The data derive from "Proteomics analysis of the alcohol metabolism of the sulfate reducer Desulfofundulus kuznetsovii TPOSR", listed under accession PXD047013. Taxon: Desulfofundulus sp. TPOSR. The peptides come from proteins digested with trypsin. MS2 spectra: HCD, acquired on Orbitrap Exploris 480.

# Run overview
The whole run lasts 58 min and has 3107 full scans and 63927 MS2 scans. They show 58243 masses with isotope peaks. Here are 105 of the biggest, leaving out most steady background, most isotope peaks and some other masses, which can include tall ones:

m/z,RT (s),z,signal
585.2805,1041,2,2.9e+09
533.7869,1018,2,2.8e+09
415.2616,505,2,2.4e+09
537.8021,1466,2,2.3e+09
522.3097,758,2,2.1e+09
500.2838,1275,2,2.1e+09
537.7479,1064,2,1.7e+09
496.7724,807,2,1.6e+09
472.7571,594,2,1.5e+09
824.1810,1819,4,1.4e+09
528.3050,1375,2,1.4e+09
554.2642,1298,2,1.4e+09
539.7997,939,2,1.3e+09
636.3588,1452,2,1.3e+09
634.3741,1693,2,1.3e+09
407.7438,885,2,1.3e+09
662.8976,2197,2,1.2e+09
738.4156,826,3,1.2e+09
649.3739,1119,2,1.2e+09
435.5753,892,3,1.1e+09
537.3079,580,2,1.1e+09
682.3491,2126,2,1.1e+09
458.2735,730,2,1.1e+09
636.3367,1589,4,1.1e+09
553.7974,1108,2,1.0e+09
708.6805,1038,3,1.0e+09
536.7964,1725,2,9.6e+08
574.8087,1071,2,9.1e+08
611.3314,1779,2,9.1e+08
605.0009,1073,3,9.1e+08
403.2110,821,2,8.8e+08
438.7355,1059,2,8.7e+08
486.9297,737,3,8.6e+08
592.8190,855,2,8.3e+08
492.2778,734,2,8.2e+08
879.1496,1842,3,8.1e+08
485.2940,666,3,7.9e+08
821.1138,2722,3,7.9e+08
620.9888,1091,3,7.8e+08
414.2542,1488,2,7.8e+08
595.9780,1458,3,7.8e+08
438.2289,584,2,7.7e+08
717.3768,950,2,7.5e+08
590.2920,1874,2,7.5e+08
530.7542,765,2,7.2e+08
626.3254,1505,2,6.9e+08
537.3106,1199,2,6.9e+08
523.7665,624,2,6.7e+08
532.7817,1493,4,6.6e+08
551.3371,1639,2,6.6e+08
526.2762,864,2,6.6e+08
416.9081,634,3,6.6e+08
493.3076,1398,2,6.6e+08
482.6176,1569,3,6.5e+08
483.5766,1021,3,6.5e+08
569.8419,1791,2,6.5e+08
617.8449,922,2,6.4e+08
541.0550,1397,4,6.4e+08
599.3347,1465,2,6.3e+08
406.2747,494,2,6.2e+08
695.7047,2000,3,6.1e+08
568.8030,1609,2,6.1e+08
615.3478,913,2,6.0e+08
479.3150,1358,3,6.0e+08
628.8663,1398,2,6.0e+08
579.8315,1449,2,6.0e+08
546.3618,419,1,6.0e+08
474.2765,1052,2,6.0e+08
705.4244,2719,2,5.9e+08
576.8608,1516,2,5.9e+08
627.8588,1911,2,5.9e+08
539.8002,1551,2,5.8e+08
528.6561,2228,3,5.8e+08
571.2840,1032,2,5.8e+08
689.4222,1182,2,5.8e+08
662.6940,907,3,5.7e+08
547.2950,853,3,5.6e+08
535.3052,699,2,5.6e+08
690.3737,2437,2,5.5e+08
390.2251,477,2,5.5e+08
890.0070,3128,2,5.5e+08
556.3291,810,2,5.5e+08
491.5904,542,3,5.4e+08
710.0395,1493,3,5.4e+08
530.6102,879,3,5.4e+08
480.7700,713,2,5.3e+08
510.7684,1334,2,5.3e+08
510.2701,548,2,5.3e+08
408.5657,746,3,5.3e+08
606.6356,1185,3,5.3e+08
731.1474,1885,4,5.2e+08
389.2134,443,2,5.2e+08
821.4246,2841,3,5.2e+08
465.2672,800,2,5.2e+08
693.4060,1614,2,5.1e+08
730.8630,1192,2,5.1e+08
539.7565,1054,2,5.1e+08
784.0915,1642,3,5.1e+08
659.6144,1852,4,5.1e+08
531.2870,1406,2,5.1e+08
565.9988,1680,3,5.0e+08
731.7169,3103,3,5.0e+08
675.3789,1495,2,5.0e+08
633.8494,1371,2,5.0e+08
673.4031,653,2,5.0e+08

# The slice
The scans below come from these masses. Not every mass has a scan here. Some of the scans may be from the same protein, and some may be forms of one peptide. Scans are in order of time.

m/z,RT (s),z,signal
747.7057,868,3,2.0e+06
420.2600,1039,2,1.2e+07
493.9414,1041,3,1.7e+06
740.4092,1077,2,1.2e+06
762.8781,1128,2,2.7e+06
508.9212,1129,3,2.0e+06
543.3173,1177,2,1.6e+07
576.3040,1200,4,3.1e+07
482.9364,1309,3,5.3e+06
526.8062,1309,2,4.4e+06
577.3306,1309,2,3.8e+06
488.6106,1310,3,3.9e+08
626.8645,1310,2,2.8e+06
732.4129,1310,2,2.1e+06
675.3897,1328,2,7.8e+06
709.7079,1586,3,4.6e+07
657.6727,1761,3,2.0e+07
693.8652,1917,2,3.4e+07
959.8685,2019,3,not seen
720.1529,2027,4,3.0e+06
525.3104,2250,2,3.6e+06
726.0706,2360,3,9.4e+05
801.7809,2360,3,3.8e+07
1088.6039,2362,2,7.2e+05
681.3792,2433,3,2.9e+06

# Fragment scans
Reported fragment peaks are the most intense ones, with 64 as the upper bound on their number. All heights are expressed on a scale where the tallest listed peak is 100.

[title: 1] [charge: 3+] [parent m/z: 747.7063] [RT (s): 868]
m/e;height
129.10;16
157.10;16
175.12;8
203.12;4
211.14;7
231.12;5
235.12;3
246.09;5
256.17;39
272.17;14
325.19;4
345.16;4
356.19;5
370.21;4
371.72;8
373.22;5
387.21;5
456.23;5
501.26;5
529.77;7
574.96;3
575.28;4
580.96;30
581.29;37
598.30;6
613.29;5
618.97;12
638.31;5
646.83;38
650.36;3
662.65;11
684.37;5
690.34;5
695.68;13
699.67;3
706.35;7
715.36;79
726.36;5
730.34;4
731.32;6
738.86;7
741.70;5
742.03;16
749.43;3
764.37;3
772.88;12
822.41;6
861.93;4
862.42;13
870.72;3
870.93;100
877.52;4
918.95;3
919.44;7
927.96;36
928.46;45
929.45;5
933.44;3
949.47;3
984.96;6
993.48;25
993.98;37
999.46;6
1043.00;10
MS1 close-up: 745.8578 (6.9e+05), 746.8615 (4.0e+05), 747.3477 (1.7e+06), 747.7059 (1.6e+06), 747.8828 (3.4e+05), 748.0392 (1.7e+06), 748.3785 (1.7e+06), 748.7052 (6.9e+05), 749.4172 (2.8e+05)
Leading candidate: GVVMNPVDHPH(+15.99)GGGEGRSPIGR (prob. 15%); GVVMNPVDHPHGGGEGRSP(+15.99)IGR (prob. 15%); GVVMNPVDHP(+15.99)HGGGEGRSPIGR (prob. 5%)
Peaks accounted for under the best match:
y17++ 870.93
y14++ 715.36
y18++ isotope 928.46
b3 256.17
y13++ 646.83
y19++ isotope 993.98
y18++ 927.96
y19++ 993.48
a2 129.10
b2 157.10
parent-NH3+++ 742.03
y17-NH3++ 862.42
y20+++ 695.68
y15++ 772.88
y19+++ 662.65
y1 175.12
y7++ 371.72
internal PI 211.14
y18-NH3++ 919.44
y14-H2O++ 706.35
b6 598.30
y16++ 822.41
y19-NH3++ 984.96
b4 387.21
b5 501.26
y13-NH3++ 638.31
internal MN 246.09
internal VM 231.12
parent-H2O+++ 741.70
y17-H2O++ 861.93
internal VM-CO 203.12
internal VMN 345.16
y15-NH3++ 764.37
b9 949.47
y18-H2O++ 918.95
internal HP 235.12

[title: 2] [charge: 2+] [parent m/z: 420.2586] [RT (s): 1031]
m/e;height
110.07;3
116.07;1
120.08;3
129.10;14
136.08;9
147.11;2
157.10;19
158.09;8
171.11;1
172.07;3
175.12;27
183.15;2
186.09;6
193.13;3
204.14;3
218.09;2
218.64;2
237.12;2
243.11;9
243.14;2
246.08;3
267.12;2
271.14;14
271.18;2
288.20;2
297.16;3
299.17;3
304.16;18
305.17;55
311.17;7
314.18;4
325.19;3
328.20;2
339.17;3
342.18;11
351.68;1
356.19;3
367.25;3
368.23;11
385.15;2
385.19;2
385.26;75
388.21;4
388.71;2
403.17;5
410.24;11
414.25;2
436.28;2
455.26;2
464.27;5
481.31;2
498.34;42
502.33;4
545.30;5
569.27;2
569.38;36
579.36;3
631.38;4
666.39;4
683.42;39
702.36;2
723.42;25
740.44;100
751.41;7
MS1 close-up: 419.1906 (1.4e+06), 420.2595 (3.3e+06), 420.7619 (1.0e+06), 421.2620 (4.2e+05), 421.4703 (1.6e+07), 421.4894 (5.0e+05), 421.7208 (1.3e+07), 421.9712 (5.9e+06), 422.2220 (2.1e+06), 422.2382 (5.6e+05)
Leading candidate: VGNALPLR (prob. 99%)
Peaks accounted for:
y7 740.44
y3 385.26
y4 498.34
y6 683.42
y5 569.38
y1 175.12
y7-NH3 723.42
b2 157.10
a2 129.10
b3 271.14
y3-NH3 368.23
b4 342.18
internal GNA 243.11
y1-NH3 158.09
internal NA 186.09
a4 314.18
y6-NH3 666.39
internal GN 172.07
internal NAL 299.17
internal GNAL 356.19
y3-H2O 367.25
y4-NH3 481.31
y2 288.20
b5 455.26
y2-NH3 271.18

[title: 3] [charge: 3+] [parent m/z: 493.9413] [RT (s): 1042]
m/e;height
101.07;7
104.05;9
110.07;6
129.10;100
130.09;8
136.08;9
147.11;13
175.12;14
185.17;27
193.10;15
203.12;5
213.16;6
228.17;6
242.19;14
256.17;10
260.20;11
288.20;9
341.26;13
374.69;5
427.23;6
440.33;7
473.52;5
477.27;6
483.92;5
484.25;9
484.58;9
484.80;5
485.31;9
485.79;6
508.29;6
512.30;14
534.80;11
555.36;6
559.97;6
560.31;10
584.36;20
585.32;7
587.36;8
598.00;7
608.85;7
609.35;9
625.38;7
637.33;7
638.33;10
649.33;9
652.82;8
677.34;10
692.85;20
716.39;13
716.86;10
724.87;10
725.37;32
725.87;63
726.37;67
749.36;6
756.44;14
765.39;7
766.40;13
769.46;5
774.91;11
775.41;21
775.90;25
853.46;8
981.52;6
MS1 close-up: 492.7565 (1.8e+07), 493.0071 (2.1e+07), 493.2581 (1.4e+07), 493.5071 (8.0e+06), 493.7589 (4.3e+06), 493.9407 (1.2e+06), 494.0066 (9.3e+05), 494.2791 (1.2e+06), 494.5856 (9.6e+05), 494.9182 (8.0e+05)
Leading candidate: NPVTPW(+15.99)GKPALGAR (prob. 35%)
Peaks accounted for:
y6 584.36
y1 175.12
y10++ 534.80
y11++ 585.32
y8 769.46

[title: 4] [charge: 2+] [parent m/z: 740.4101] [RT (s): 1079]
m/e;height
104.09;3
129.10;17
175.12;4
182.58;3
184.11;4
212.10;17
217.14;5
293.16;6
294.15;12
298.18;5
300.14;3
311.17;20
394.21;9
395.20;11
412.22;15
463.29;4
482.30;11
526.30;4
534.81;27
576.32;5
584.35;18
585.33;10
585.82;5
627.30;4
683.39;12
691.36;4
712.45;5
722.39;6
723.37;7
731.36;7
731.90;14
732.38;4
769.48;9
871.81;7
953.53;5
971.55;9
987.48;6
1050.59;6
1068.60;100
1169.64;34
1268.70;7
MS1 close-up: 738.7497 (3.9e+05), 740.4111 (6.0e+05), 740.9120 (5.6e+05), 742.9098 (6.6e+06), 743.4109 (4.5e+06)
Leading candidate: NPVTPW(+15.99)GKPALGAR (prob. 75%)
Peaks accounted for:
y10 1068.60
y11 1169.64
y10++ 534.81
b3 311.17
y6 584.35
b2 212.10
b4 412.22
parent-NH3++ 731.90
b3-NH3 294.15
y13++ 683.39
b4-NH3 395.20
y11++ 585.33
b4-H2O 394.21
y9 971.55
y8 769.48
y12 1268.70
b3-H2O 293.16
y11-H2O++ 576.32
y7 712.45
internal PVT 298.18
y10-NH3++ 526.30
a2 184.11
y1 175.12

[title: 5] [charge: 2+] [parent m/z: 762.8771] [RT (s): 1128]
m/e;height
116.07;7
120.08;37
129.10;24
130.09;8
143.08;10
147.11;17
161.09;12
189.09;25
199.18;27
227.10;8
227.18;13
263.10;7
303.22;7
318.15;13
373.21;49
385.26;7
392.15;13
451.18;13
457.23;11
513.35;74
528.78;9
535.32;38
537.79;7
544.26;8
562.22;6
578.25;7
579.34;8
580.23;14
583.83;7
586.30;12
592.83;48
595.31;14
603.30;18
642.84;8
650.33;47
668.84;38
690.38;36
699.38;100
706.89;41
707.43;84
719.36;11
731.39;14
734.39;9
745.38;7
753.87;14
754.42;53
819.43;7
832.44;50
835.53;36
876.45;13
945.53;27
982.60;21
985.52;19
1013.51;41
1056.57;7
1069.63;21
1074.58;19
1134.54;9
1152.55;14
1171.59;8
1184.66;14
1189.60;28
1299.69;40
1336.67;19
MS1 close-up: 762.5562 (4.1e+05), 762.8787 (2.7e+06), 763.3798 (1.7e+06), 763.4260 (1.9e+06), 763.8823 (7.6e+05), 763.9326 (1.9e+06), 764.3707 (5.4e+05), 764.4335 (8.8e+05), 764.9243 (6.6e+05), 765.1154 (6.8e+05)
Leading candidate: STFDEITKTEPEK (prob. 99%)
Peaks accounted for:
y7 832.44
y3 373.21
y11++ 668.84
immonium F 120.08
y10 1189.60
y8 945.53
b2 189.09
y1-H2O 129.10
y9 1074.58
y11 1336.67
y5 603.30
y1 147.11
y10++ 595.31
b10 1152.55
parent-H2O++ 753.87
y6 731.39
b5 580.23
b3-H2O 318.15
internal FDE 392.15
b4 451.18
a2 161.09
y10-H2O++ 586.30
y12++ 719.36
b10-H2O 1134.54
y9-H2O++ 528.78
y10-H2O 1171.59
y1-NH3 130.09
y9++ 537.79
y9-H2O 1056.57
b5-H2O 562.22

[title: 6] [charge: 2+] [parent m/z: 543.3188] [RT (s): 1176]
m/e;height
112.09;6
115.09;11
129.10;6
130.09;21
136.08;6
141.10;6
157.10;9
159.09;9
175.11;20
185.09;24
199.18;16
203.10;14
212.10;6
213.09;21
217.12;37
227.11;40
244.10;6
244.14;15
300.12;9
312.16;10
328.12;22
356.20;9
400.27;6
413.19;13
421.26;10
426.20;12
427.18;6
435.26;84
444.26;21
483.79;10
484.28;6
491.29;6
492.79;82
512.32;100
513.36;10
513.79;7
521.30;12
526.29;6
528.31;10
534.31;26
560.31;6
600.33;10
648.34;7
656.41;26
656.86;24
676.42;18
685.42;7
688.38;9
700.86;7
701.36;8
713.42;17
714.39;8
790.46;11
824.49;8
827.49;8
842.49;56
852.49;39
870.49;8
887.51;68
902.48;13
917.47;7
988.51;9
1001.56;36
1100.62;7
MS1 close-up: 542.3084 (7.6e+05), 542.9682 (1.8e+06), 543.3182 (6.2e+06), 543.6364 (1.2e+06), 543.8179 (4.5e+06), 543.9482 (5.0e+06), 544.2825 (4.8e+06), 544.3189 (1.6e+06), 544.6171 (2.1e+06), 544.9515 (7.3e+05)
Leading candidate: SRWLGIRPT (prob. 99%)
Peaks accounted for:
b7++ 435.26
y7 842.49
b2-NH3 227.11
b7-NH3 852.49
y2 217.12
parent-H2O++ 534.31
y6 656.41
b6 713.42
b2 244.14
b8++ 483.79
b5 600.33
immonium W 159.09
y3-NH3 356.20
y7-H2O 824.49
a6 685.42
immonium R-NH3 112.09
y8-NH3++ 491.29

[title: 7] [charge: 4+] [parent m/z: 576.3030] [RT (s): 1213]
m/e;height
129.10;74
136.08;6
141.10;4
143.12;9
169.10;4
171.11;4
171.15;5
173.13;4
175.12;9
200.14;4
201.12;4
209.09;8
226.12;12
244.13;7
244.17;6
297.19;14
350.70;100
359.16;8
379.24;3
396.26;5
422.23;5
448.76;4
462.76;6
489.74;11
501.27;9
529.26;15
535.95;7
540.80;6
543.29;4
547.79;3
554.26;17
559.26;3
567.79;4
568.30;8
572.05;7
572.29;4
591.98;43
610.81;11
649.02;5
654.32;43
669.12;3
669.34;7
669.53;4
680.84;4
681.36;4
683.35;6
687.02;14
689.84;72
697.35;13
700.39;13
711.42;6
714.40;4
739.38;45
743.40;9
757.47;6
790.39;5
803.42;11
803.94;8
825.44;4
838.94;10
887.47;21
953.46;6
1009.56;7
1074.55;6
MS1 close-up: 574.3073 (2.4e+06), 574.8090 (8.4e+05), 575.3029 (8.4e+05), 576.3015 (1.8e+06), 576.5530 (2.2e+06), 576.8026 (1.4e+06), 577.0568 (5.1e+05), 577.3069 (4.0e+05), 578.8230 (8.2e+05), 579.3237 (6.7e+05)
Leading candidate: DKDGIPAKVASIEYDPNRSAR (prob. 99%)
Peaks accounted for:
y6++ 350.70
y12++ 689.84
y13++ 739.38
y11++ 654.32
y16+++ 591.98
y16++ 887.47
y9++ 554.26
b5 529.26
y19+++ 687.02
internal PAK 297.19
y6 700.39
b7 697.35
b2-H2O 226.12
y14++ 803.42
y8++ 489.74
y10++ 610.81
y15++ 838.94
a5 501.27
internal GI-CO 143.12
y1 175.12
b3 359.16
y14+++ 535.95
b2 244.13
immonium Y 136.08
b9++ 462.76
y6-NH3 683.35
internal PAKV 396.26
internal SI-CO 173.13
internal SI 201.12
internal GI 171.11
internal AK 200.14
internal PA 169.10
internal PA-CO 141.10
b8 825.44
y12-H2O++ 680.84

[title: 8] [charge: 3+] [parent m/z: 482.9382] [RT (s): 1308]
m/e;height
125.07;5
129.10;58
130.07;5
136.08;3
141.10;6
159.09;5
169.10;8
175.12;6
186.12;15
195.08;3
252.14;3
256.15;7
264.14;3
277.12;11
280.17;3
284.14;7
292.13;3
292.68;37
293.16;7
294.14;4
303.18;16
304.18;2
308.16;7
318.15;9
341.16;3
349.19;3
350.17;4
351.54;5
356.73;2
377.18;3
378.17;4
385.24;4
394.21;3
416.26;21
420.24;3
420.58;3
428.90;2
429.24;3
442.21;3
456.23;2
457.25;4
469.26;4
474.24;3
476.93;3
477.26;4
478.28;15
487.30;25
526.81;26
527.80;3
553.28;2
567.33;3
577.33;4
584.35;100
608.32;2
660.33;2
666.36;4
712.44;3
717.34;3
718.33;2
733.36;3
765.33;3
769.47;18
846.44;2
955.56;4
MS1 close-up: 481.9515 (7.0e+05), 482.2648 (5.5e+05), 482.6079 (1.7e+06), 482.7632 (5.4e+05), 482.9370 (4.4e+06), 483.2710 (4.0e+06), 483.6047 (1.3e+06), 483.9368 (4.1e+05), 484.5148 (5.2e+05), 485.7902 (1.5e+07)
Leading candidate: N(-17.03)PVTPWGKPALGAR (prob. 70%)
Peaks accounted for:
y6 584.35
y6++ 292.68
y10++ 526.81
y5 487.30
y4 416.26
y8 769.47
y3 303.18
internal GK 186.12
y9++ 478.28
b3-NH3 277.12
internal PA 169.10
internal PW 284.14
internal PW-CO 256.15
internal PA-CO 141.10
y1 175.12
immonium W 159.09
y11++ 577.33
y8++ 385.24
b4-NH3 378.17
y9 955.56
parent-NH3+++ 477.26
b3 294.14
internal PWGK 469.26
y6-NH3 567.33
parent-H2O+++ 476.93
b7-H2O 717.34
b5-H2O 474.24
internal PWG 341.16
y7 712.44
internal TPWG 442.21
b4-H2O 377.18
b2 195.08
y7++ 356.73

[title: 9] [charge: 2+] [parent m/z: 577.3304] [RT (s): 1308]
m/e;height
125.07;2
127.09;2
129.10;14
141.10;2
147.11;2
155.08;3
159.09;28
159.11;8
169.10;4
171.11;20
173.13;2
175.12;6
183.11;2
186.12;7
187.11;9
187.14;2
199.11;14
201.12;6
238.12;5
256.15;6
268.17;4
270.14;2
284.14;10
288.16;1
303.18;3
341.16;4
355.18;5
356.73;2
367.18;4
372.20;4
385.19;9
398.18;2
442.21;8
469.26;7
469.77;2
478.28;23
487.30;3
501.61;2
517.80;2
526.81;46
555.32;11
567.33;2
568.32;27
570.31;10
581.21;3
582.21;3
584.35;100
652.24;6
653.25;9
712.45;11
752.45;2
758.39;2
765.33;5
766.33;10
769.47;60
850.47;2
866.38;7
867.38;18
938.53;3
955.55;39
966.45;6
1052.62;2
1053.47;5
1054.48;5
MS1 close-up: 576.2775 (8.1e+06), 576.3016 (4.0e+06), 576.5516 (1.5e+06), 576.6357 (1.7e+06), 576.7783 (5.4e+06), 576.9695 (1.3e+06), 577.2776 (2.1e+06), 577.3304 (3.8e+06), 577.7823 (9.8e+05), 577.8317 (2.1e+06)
Leading candidate: TPWGKPALGAR (prob. 99%)
Peaks accounted for:
y6 584.35
y8 769.47
y10++ 526.81
y9 955.55
immonium W 159.09
parent-H2O++ 568.32
y9++ 478.28
a2 171.11
b2 199.11
y7 712.45
b5 570.31
internal PW 284.14
b3 385.19
b4 442.21
internal GK 186.12
internal PWGK 469.26
y1 175.12
internal PW-CO 256.15
internal WGK 372.20
internal PA 169.10
internal PWG 341.16
b3-H2O 367.18
y3 303.18
y5 487.30
y9-NH3 938.53
y6-NH3 567.33
y7++ 356.73
y9-NH3++ 469.77
y8-NH3 752.45
internal PA-CO 141.10

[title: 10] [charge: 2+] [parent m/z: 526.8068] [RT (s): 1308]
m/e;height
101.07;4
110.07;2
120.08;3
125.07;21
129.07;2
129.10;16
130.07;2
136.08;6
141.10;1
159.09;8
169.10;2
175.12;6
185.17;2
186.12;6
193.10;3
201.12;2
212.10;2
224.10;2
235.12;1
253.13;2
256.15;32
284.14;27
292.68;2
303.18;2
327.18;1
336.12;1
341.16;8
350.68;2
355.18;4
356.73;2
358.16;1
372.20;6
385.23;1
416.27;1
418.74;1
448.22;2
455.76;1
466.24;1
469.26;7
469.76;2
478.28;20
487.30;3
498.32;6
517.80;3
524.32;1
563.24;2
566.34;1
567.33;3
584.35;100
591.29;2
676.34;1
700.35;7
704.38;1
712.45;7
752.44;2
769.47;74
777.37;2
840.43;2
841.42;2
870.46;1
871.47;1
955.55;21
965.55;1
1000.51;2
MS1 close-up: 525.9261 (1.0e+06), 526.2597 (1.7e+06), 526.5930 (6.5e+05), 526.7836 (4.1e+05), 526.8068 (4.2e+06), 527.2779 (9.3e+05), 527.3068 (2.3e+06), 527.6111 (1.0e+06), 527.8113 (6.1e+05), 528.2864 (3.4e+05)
Relative to scan 9, the neutral mass is about 101.05 Da lighter. The two peak together, so the shorter may have broken off the longer in the ion source. The peaks in common include that scan's y3, y5, y6, y7, y7++, y8, y9 and y9++. Moved by the same mass: that scan's b3 to 284.14 (b2 here), b4 to 341.16 (b3 here), b5 to 469.26 (b4 here).
Leading candidate: PWGKPALGAR (prob. 99%)
Peaks accounted for:
y6 584.35
y8 769.47
a2 256.15
b2 284.14
y9 955.55
y9++ 478.28
b3 341.16
immonium W 159.09
y7 712.45
b4 469.26
y1 175.12
internal GK 186.12
internal WGK 372.20
internal GA-CO 101.07
y6-NH3 567.33
parent-H2O++ 517.80
y5 487.30
internal GA 129.07
y7++ 356.73
y8-NH3 752.44
y6++ 292.68
y9-NH3++ 469.76
y3 303.18
internal PA 169.10
y4 416.27
y8++ 385.23
internal PA-CO 141.10

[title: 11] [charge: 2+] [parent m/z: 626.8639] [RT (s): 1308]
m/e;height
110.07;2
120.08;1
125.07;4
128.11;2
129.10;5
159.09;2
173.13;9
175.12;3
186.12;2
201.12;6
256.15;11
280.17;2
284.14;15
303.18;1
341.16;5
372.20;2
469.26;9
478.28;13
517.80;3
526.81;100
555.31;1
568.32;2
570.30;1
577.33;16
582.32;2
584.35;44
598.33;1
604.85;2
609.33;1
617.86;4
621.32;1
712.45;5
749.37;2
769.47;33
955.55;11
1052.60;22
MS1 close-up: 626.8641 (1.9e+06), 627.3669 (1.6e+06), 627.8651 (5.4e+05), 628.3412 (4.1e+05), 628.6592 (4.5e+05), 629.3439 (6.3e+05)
Relative to scan 9, this peptide measures about 99.07 Da heavier. The two peak together, so the shorter may have broken off the longer in the ion source. Recurring here: scan 9's y1, y3, y6, y7, y8, y9, y9++ and y10++.
Leading candidate: VTPWGKPALGAR (prob. 99%)
Peaks accounted for:
y10++ 526.81
y6 584.35
y8 769.47
y10 1052.60
y11++ 577.33
internal PW 284.14
y9++ 478.28
internal PW-CO 256.15
y9 955.55
internal PWGK 469.26
a2 173.13
b2 201.12
internal PWG 341.16
y7 712.45
parent-H2O++ 617.86
y1 175.12
y11-H2O++ 568.32
internal WGK 372.20
internal GK 186.12
b3-H2O 280.17
immonium W 159.09
y3 303.18

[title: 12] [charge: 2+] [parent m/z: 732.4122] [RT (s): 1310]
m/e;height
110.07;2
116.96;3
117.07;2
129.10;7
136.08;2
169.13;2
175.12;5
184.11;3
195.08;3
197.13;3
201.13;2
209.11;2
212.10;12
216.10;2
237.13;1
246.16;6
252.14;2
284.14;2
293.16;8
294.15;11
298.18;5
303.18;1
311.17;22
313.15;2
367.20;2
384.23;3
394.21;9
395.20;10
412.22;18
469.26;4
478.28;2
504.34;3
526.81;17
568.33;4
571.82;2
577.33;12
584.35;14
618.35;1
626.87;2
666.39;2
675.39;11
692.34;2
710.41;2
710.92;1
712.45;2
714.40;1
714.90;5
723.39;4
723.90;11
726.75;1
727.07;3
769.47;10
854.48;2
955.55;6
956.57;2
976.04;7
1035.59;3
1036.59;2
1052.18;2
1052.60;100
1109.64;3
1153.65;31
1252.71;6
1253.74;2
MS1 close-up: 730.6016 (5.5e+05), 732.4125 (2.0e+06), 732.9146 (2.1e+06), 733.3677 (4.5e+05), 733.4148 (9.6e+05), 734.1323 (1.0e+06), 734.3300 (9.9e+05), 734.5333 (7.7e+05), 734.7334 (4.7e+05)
Relative to scan 11, this peptide measures about 211.10 Da heavier. The two peak together, so the shorter may have broken off the longer in the ion source. Recurring here: that scan's y6, y7, y8, y9, y9++, y10, y10++ and y11++. Moved by the same mass: that scan's b2 to 412.22 (b4 here).
Leading candidate: NPVTPWGKPALGAR (prob. 99%)
Peaks accounted for:
y10 1052.60
y11 1153.65
b3 311.17
b4 412.22
y10++ 526.81
y6 584.35
y11++ 577.33
b2 212.10
parent-NH3++ 723.90
y13++ 675.39
b3-NH3 294.15
b4-NH3 395.20
y8 769.47
b4-H2O 394.21
b3-H2O 293.16
y9 955.55
y2 246.16
y12 1252.71
y1 175.12
internal PVT 298.18
a2 184.11
internal PV 197.13
b2-NH3 195.08
y9++ 478.28
internal VT 201.13
y7 712.45
internal PW 284.14
internal PV-CO 169.13
y12++ 626.87
y13-H2O++ 666.39
y3 303.18
y12-NH3++ 618.35

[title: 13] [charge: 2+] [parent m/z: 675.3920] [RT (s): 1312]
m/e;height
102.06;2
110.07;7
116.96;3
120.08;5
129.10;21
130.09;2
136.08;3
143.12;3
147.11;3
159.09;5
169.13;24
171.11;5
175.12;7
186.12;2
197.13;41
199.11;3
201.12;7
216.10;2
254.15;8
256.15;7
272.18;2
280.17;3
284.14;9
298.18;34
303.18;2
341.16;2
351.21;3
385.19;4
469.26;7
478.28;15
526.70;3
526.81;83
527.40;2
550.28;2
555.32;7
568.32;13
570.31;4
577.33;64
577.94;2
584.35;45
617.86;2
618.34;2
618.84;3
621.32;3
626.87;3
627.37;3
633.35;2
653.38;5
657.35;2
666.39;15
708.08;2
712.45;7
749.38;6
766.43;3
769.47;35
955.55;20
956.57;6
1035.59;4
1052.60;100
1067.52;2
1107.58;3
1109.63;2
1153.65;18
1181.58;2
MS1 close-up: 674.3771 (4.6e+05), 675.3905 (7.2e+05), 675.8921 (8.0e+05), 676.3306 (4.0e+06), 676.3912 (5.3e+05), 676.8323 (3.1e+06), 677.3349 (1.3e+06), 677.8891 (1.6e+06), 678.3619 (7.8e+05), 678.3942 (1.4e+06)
Against scan 11, this peptide measures about 97.06 Da heavier. Recurring here: scan 11's y6, y7, y8, y9, y9++, y10, y10++ and y11++. Moved by the same mass: that scan's b2 to 298.18 (b3 here).
Leading candidate: PVTPWGKPALGAR (prob. 99%)
Peaks accounted for:
y10 1052.60
y10++ 526.81
y11++ 577.33
y6 584.35
b2 197.13
y8 769.47
b3 298.18
a2 169.13
y9 955.55
y11 1153.65
parent-H2O++ 666.39
y9++ 478.28
y11-H2O++ 568.32
internal PW 284.14
internal VT 201.12
y7 712.45
y1 175.12
internal PW-CO 256.15
internal PWGK 469.26
internal LG 171.11
immonium W 159.09
internal TPW 385.19
y10-NH3 1035.59
b7 766.43
b3-H2O 280.17
internal TP 199.11
internal LG-CO 143.12
y12-H2O++ 617.86
internal GK 186.12
y3 303.18
internal PWG 341.16

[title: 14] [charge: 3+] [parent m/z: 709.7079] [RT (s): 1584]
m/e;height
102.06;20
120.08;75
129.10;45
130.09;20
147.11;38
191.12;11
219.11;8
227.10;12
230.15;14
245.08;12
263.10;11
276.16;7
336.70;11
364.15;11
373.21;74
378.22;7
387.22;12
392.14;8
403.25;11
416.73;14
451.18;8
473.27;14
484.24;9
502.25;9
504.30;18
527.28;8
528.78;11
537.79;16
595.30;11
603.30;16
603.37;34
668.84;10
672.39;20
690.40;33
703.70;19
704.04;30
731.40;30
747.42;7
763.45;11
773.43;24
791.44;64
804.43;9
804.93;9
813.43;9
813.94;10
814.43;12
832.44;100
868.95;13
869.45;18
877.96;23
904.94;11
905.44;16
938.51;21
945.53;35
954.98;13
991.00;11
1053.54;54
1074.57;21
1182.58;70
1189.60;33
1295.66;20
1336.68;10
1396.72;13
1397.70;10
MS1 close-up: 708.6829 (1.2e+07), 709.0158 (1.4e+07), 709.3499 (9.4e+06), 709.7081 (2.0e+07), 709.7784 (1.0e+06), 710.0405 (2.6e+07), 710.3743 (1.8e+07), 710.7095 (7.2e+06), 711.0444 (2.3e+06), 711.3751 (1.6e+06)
Relative to scan 5, the neutral mass is about 602.36 Da heavier. The peaks in common include scan 5's y6, y7, y8, y9, y9++, y10, y10++ and y11++. Shifted by that mass: that scan's b2 to 791.44 (b7 here), b4 to 1053.54 (b9 here), b5 to 1182.58 (b10 here).
Leading candidate: RFVTVSTFDEITKTEPEK (prob. 99%)
Peaks accounted for:
y7 832.44
immonium F 120.08
y3 373.21
b10 1182.58
b7 791.44
b9 1053.54
y1-H2O 129.10
y1 147.11
y8 945.53
b5 603.37
y10 1189.60
b6 690.40
y6 731.40
parent-NH3+++ 704.04
b7-H2O 773.43
b15++ 877.96
y9 1074.57
b8 938.51
b6-H2O 672.39
immonium E 102.06
y1-NH3 130.09
b11 1295.66
parent-H2O+++ 703.70
b4 504.30
b15-H2O++ isotope 869.45
y5 603.30
y9++ 537.79
y8++ 473.27
y7++ 416.73
internal TK 230.15
b15-H2O++ 868.95
b12 1396.72
b7-H2O++ 387.22
internal DE 245.08
y7-H2O 814.43
internal EP 227.10
y10++ 595.30
b17++ 991.00
y9-H2O++ 528.78
b3 403.25
b6-H2O++ 336.70
a7 763.45
internal TFD 364.15
internal FD 263.10
y11++ 668.84
b14++ isotope 813.94
b14-H2O++ 804.43
b14-NH3++ 804.93
y4 502.25
b14++ 813.43
y4-H2O 484.24
internal STFD 451.18
internal FDE 392.14
b9++ 527.28
y2 276.16

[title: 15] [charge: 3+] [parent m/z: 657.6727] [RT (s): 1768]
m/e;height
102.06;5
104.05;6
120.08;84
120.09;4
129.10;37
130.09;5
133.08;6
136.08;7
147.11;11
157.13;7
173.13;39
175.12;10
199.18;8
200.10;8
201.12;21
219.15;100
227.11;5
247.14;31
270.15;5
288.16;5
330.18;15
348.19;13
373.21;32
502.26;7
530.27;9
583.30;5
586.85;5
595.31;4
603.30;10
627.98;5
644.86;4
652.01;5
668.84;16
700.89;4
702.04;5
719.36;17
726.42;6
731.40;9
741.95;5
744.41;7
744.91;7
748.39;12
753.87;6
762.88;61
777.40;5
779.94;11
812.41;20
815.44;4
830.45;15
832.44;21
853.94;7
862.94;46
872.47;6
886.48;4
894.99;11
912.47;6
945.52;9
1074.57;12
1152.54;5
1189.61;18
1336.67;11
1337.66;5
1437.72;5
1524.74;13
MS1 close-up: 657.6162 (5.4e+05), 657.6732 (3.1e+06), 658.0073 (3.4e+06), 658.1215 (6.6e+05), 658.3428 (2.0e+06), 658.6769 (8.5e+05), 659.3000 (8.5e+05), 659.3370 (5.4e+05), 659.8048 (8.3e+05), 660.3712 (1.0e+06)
Compared with scan 14, the neutral mass is about 156.11 Da lighter. The peaks in common include that scan's y5, y6, y7, y8, y9, y10, y10++ and y11++. Shifted by that mass: that scan's b3 to 247.14 (b2 here), b4 to 348.19 (b3 here).
Leading candidate: FVTVSTFDEITKTEPEK (prob. 99%)
Peaks accounted for:
a2 219.15
immonium F 120.08
y13++ 762.88
y15++ 862.94
internal VT-CO 173.13
y1-H2O 129.10
y3 373.21
b2 247.14
y7 832.44
internal VT 201.12
y14++ 812.41
y10 1189.61
y12++ 719.36
y11++ 668.84
b3-H2O 330.18
b3 348.19
y13 1524.74
y9 1074.57
y1 147.11
y11 1336.67
y5 603.30
y8 945.52
y6 731.40
y15-H2O++ 853.94
y16++ 912.47
y13-H2O++ 753.87
parent-NH3+++ 652.01
y12 1437.72
internal TVS 288.16
internal EP 227.11
y1-NH3 130.09
internal TVS-H2O 270.15
immonium E 102.06
y10++ 595.31

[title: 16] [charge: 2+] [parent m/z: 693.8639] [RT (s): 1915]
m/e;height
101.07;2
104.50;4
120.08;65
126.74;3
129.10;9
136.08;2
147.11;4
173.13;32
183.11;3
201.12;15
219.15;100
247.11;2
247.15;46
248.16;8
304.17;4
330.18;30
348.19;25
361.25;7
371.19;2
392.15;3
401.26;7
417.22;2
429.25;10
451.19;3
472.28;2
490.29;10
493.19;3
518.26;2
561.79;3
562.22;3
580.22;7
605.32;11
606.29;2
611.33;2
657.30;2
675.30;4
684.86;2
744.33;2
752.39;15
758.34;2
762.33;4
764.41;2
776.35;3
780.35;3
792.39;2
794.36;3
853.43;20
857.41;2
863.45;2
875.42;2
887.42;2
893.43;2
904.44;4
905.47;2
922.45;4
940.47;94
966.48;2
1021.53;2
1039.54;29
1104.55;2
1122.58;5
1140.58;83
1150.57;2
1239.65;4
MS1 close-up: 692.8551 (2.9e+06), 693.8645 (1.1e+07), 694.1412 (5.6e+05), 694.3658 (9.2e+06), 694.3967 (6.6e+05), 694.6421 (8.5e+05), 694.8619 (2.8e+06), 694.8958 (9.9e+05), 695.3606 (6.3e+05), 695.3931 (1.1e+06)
Compared with scan 15, this peptide measures about 584.28 Da lighter. Recurring here: that scan's b2, b3 and y1. Shifted by that mass: that scan's y7 to 248.16 (y2 here), y8 to 361.25 (y3 here), y9 to 490.29 (y4 here), y10 to 605.32 (y5 here), y11 to 752.39 (y6 here).
Leading candidate: FVTVSTFDEITK (prob. 99%)
Peaks accounted for:
a2 219.15
y8 940.47
y10 1140.58
immonium F 120.08
b2 247.15
internal VT-CO 173.13
b3-H2O 330.18
y9 1039.54
b3 348.19
y7 853.43
internal VT 201.12
y6 752.39
y5 605.32
y4 490.29
b4-H2O 429.25
y1-H2O 129.10
y2 248.16
y3 361.25
y10-H2O 1122.58
y1 147.11
y11 1239.65
y8-H2O 922.45
internal TFDE 493.19
y10-H2O++ 561.79
internal FDE 392.15
internal VT-H2O 183.11
internal STFD 451.19
parent-H2O++ 684.86
y9-H2O 1021.53
b7-H2O 764.41
y4-H2O 472.28

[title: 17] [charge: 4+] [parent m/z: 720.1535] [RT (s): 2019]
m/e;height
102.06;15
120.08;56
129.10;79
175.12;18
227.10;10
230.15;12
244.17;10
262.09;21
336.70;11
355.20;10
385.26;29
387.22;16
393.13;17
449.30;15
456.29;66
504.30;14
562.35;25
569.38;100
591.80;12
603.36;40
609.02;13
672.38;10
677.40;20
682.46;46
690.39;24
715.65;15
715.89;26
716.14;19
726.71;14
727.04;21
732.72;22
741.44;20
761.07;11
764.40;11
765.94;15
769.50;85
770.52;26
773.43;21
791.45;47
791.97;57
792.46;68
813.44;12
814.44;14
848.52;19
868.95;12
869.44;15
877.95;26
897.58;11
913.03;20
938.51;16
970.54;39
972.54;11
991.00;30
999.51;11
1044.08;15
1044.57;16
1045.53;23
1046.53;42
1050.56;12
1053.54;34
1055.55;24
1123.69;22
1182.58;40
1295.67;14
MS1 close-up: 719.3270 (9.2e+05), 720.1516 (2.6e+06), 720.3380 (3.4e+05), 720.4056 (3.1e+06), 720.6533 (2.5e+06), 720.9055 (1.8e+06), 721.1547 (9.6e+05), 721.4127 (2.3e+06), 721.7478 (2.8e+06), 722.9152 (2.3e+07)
Against scan 14, the neutral mass is about 750.48 Da heavier. The peaks in common include that scan's b7, b8, b9, b10, b11, b14++, b15++ and b17++. Shifted by that mass, divided by the ion's charge: scan 14's y3 to 1123.69 (y10 here), y7++ to 791.97 (y14++ here), y8++ to 848.52 (y15++ here), y9++ to 913.03 (y16++ here), y10++ to 970.54 (y17++ here).
Leading candidate: RFVTVSTFDEITKTEPEKSLLVPLK (prob. 90%)
Peaks accounted for:
y1-H2O 129.10
y14++ isotope 792.46
y14++ 791.97
immonium F 120.08
b7 791.45
b18-NH3++ 1046.53
b5 603.36
b10 1182.58
y17++ 970.54
b9 1053.54
b17++ 991.00
y7++ 385.26
b15++ 877.95
parent-NH3++++ 715.89
y10++ 562.35
b6 690.39
y10 1123.69
b19+++ 732.72
b7-H2O 773.43
y12++ 677.40
y16++ 913.03
y13++ 741.44
y15++ 848.52
parent-NH3++++ isotope 716.14
b8 938.51
b7-H2O++ 387.22
y18++ 1044.08
immonium E 102.06
parent-H2O++++ 715.65
b15-NH3++ 869.44
b11 1295.67
b4 504.30
y16+++ 609.02
b15-H2O++ 868.95
b14++ 813.44
b10++ 591.80
internal TK 230.15
b6-H2O++ 336.70
internal EP 227.10
b6-H2O 672.38
internal PEK 355.20

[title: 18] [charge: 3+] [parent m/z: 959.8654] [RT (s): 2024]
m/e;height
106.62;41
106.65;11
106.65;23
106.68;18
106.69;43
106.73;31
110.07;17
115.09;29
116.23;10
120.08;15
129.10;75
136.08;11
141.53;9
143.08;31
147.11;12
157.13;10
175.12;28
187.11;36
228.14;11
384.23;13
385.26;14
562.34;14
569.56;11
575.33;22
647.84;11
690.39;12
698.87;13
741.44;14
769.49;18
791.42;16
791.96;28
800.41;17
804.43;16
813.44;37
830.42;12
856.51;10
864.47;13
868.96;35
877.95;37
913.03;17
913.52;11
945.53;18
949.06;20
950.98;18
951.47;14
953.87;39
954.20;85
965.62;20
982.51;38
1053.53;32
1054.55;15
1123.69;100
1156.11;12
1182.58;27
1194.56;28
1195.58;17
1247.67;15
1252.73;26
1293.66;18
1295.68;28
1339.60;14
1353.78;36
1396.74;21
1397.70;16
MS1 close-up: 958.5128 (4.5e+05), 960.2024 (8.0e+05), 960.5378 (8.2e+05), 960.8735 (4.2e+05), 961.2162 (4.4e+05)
Same neutral mass as scan 17, in a different charge state and at about the same time. The peaks in common include that scan's b11, b14++, b15++, y7++, y10, y13++, y14++ and y16++.
Leading candidate: RFVTVSTFDEITKTEPEKSLLVPLK (prob. 90%)
Peaks accounted for:
y10 1123.69
parent-NH3+++ 954.20
y1-H2O 129.10
parent-H2O+++ 953.87
b17-NH3++ 982.51
b15++ 877.95
b14++ 813.44
y12 1353.78
internal VS 187.11
b15-H2O++ 868.96
b9 1053.53
b11 1295.68
y14++ 791.96
b10 1182.58
y11 1252.73
y16++ 913.03
b14-H2O++ 804.43
immonium F 120.08
y13++ 741.44
y7++ 385.26
b12++ 698.87
y1 147.11
b6 690.39

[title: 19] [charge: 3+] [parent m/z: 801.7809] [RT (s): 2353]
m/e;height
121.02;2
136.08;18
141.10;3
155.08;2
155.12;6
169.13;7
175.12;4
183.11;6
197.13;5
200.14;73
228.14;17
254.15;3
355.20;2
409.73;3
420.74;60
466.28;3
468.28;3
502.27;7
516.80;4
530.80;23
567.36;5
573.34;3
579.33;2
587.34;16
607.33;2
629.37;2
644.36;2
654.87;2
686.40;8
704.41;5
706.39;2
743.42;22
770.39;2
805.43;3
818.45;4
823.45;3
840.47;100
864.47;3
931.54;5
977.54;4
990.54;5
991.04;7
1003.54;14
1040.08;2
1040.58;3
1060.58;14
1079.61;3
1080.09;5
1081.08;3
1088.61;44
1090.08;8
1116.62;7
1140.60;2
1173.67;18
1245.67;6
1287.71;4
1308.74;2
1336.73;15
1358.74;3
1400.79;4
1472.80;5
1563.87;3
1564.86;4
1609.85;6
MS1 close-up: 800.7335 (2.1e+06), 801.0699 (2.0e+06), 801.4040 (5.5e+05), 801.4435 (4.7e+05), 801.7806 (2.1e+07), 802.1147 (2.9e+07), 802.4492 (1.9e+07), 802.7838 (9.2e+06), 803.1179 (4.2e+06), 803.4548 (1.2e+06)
Leading candidate: NIPVGTLVHNLELYPGGGGQLVR (prob. 99%)
Peaks accounted for:
y9 840.47
a2 200.14
y9++ 420.74
y21++ 1088.61
y8 743.42
immonium Y 136.08
b2 228.14
y10 1003.54
y7 686.40
y10++ 502.27
internal PV-CO 169.13
y19++ isotope 991.04
y11 1116.62
y12 1245.67
y15 1609.85
y14 1472.80
y21-NH3++ 1080.09
internal PV 197.13
b9 931.54
y19++ 990.54
b13 1400.79
y1 175.12
b14 isotope 1564.86
b12 1287.71
b9++ 466.28
b14 1563.87
y15++ 805.43
internal PVGTL 468.28
y13 1358.74
y20++ isotope 1040.58
y9-NH3 823.45
internal PVG 254.15
y6 629.37
b12++ 644.36
internal PG 155.08
y20++ 1040.08
internal PVGT 355.20

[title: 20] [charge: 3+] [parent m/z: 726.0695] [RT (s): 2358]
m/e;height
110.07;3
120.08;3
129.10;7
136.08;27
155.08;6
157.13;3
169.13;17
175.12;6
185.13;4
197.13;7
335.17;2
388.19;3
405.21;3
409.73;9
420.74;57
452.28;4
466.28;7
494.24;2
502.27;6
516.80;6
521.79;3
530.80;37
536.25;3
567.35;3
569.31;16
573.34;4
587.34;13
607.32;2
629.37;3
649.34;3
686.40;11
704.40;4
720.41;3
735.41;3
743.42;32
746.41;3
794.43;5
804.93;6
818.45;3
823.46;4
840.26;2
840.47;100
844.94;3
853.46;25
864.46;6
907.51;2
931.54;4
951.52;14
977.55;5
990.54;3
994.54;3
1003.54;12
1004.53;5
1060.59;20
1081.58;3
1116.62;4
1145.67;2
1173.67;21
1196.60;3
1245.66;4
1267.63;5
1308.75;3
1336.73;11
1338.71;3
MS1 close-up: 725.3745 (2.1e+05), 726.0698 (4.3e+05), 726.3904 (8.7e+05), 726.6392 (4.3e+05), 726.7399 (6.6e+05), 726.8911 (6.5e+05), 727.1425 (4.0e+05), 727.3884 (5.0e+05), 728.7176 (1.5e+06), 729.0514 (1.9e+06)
Against scan 19, this peptide measures about 227.13 Da lighter. The two peak together, so the shorter may have broken off the longer in the ion source. Recurring here: that scan's y8, y9, y9++, y10, y10++, y11, y12 and y19++. Shifted by that mass, divided by the ion's charge: scan 19's b12 to 1060.59 (b10 here), b12++ to 530.80 (b10++ here), b13 to 1173.67 (b11 here), b14 to 1336.73 (b12 here).
Leading candidate: PVGTLVHNLELYPGGGGQLVR (prob. 99%)
Peaks accounted for:
y9 840.47
y9++ 420.74
b10++ 530.80
y8 743.42
immonium Y 136.08
b11 1173.67
b10 1060.59
a2 169.13
b11++ 587.34
y10 1003.54
b12 1336.73
y7 686.40
b8++ 409.73
b2 197.13
b9++ 466.28
y1 175.12
y10++ 502.27
internal PG 155.08
y12 1245.66
y11 1116.62
b9 931.54
y6 629.37
y19++ 990.54
b8 818.45
b6 567.35
immonium H 110.07
b10-H2O++ 521.79
internal HNLE 494.24
a11 1145.67

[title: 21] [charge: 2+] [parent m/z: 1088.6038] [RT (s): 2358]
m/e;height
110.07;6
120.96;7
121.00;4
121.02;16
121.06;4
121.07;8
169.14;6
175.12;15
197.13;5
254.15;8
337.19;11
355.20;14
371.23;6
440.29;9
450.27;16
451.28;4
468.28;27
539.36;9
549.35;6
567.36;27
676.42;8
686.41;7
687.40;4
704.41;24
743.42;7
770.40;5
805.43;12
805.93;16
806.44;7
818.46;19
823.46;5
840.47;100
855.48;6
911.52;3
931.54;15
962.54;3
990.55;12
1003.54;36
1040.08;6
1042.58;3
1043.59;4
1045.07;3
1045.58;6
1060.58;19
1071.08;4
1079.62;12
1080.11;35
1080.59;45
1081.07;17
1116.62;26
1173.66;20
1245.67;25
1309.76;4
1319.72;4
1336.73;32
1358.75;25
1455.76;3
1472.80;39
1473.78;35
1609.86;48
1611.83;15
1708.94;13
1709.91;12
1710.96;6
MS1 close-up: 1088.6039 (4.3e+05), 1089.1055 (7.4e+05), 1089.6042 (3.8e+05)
The same neutral mass as scan 20, in a different charge state and at about the same time. Recurring here: that scan's b12, y1, y8, y9, y10, y11, y12 and y19++.
Leading candidate: PVGTLVHNLELYPGGGGQLVR (prob. 99%)
Peaks accounted for:
y9 840.47
y15 1609.86
y14 1472.80
y10 1003.54
parent-NH3++ 1080.11
b14-NH3 1473.78
b12 1336.73
b6 567.36
b5 468.28
y11 1116.62
y12 1245.67
y13 1358.75
b7 704.41
b11 1173.66
b10 1060.58
b8 818.46
y15++ isotope 805.93
b5-H2O 450.27
y1 175.12
b9 931.54
b4 355.20
y16 1708.94
y19++ 990.55
y15++ 805.43
b4-H2O 337.19
a6 539.36
b3 254.15
a7 676.42
b7-H2O 686.41
y8 743.42
y20++ 1040.08
a2 169.14
b6-H2O 549.35
immonium H 110.07
y9-NH3 823.46
b2 197.13
b10-H2O isotope 1043.59
b12-NH3 1319.72
y14-NH3 1455.76
y17++ 911.52
b10-H2O 1042.58

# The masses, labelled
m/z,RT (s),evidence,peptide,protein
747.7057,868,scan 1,GVVMNPVDHPH(+15.99)GGGEGRSPIGR (only a guess),"rplB, if the peptide is right"
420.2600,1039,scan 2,VGNALPLR,rplB
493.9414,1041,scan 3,NPVTPW(+15.99)GKPALGAR (only a guess),"rplB, if the peptide is right"
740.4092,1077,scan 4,NPVTPW(+15.99)GKPALGAR (uncertain),"rplB, if the peptide is right"
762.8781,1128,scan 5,STFDEITKTEPEK,rplB
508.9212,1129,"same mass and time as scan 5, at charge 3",STFDEITKTEPEK,rplB
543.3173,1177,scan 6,SRWLGIRPT,rplB
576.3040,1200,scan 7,DKDGIPAKVASIEYDPNRSAR,rplB
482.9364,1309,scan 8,N(-17.03)PVTPWGKPALGAR (uncertain),"rplB, if the peptide is right"
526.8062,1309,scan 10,PWGKPALGAR,rplB
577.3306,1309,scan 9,TPWGKPALGAR,rplB
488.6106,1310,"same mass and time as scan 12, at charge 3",NPVTPWGKPALGAR,rplB
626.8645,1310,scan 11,VTPWGKPALGAR,rplB
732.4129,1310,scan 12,NPVTPWGKPALGAR,rplB
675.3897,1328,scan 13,PVTPWGKPALGAR,rplB
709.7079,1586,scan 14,RFVTVSTFDEITKTEPEK,rplB
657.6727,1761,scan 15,FVTVSTFDEITKTEPEK,rplB
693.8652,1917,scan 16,FVTVSTFDEITK,rplB
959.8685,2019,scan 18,RFVTVSTFDEITKTEPEKSLLVPLK,rplB
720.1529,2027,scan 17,RFVTVSTFDEITKTEPEKSLLVPLK,rplB
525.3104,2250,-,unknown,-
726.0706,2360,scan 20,PVGTLVHNLELYPGGGGQLVR,rplB
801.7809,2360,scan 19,NIPVGTLVHNLELYPGGGGQLVR,rplB
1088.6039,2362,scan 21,PVGTLVHNLELYPGGGGQLVR,rplB
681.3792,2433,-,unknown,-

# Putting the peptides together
- Scans 2, 5, 6, 7, 9, 10, 11, 12, 13, 14, 15, 16, 17, 18, 19, 20 and 21: 15 peptides of Large ribosomal subunit protein uL2 (rplB, A0A1M6G831, Desulfofundulus thermosubterraneus). These scans cover residues 14-38, 70-90, 126-156, 211-219 and 244-257 of its 274 residues. Scans 1, 3, 4 and 8 may belong here too.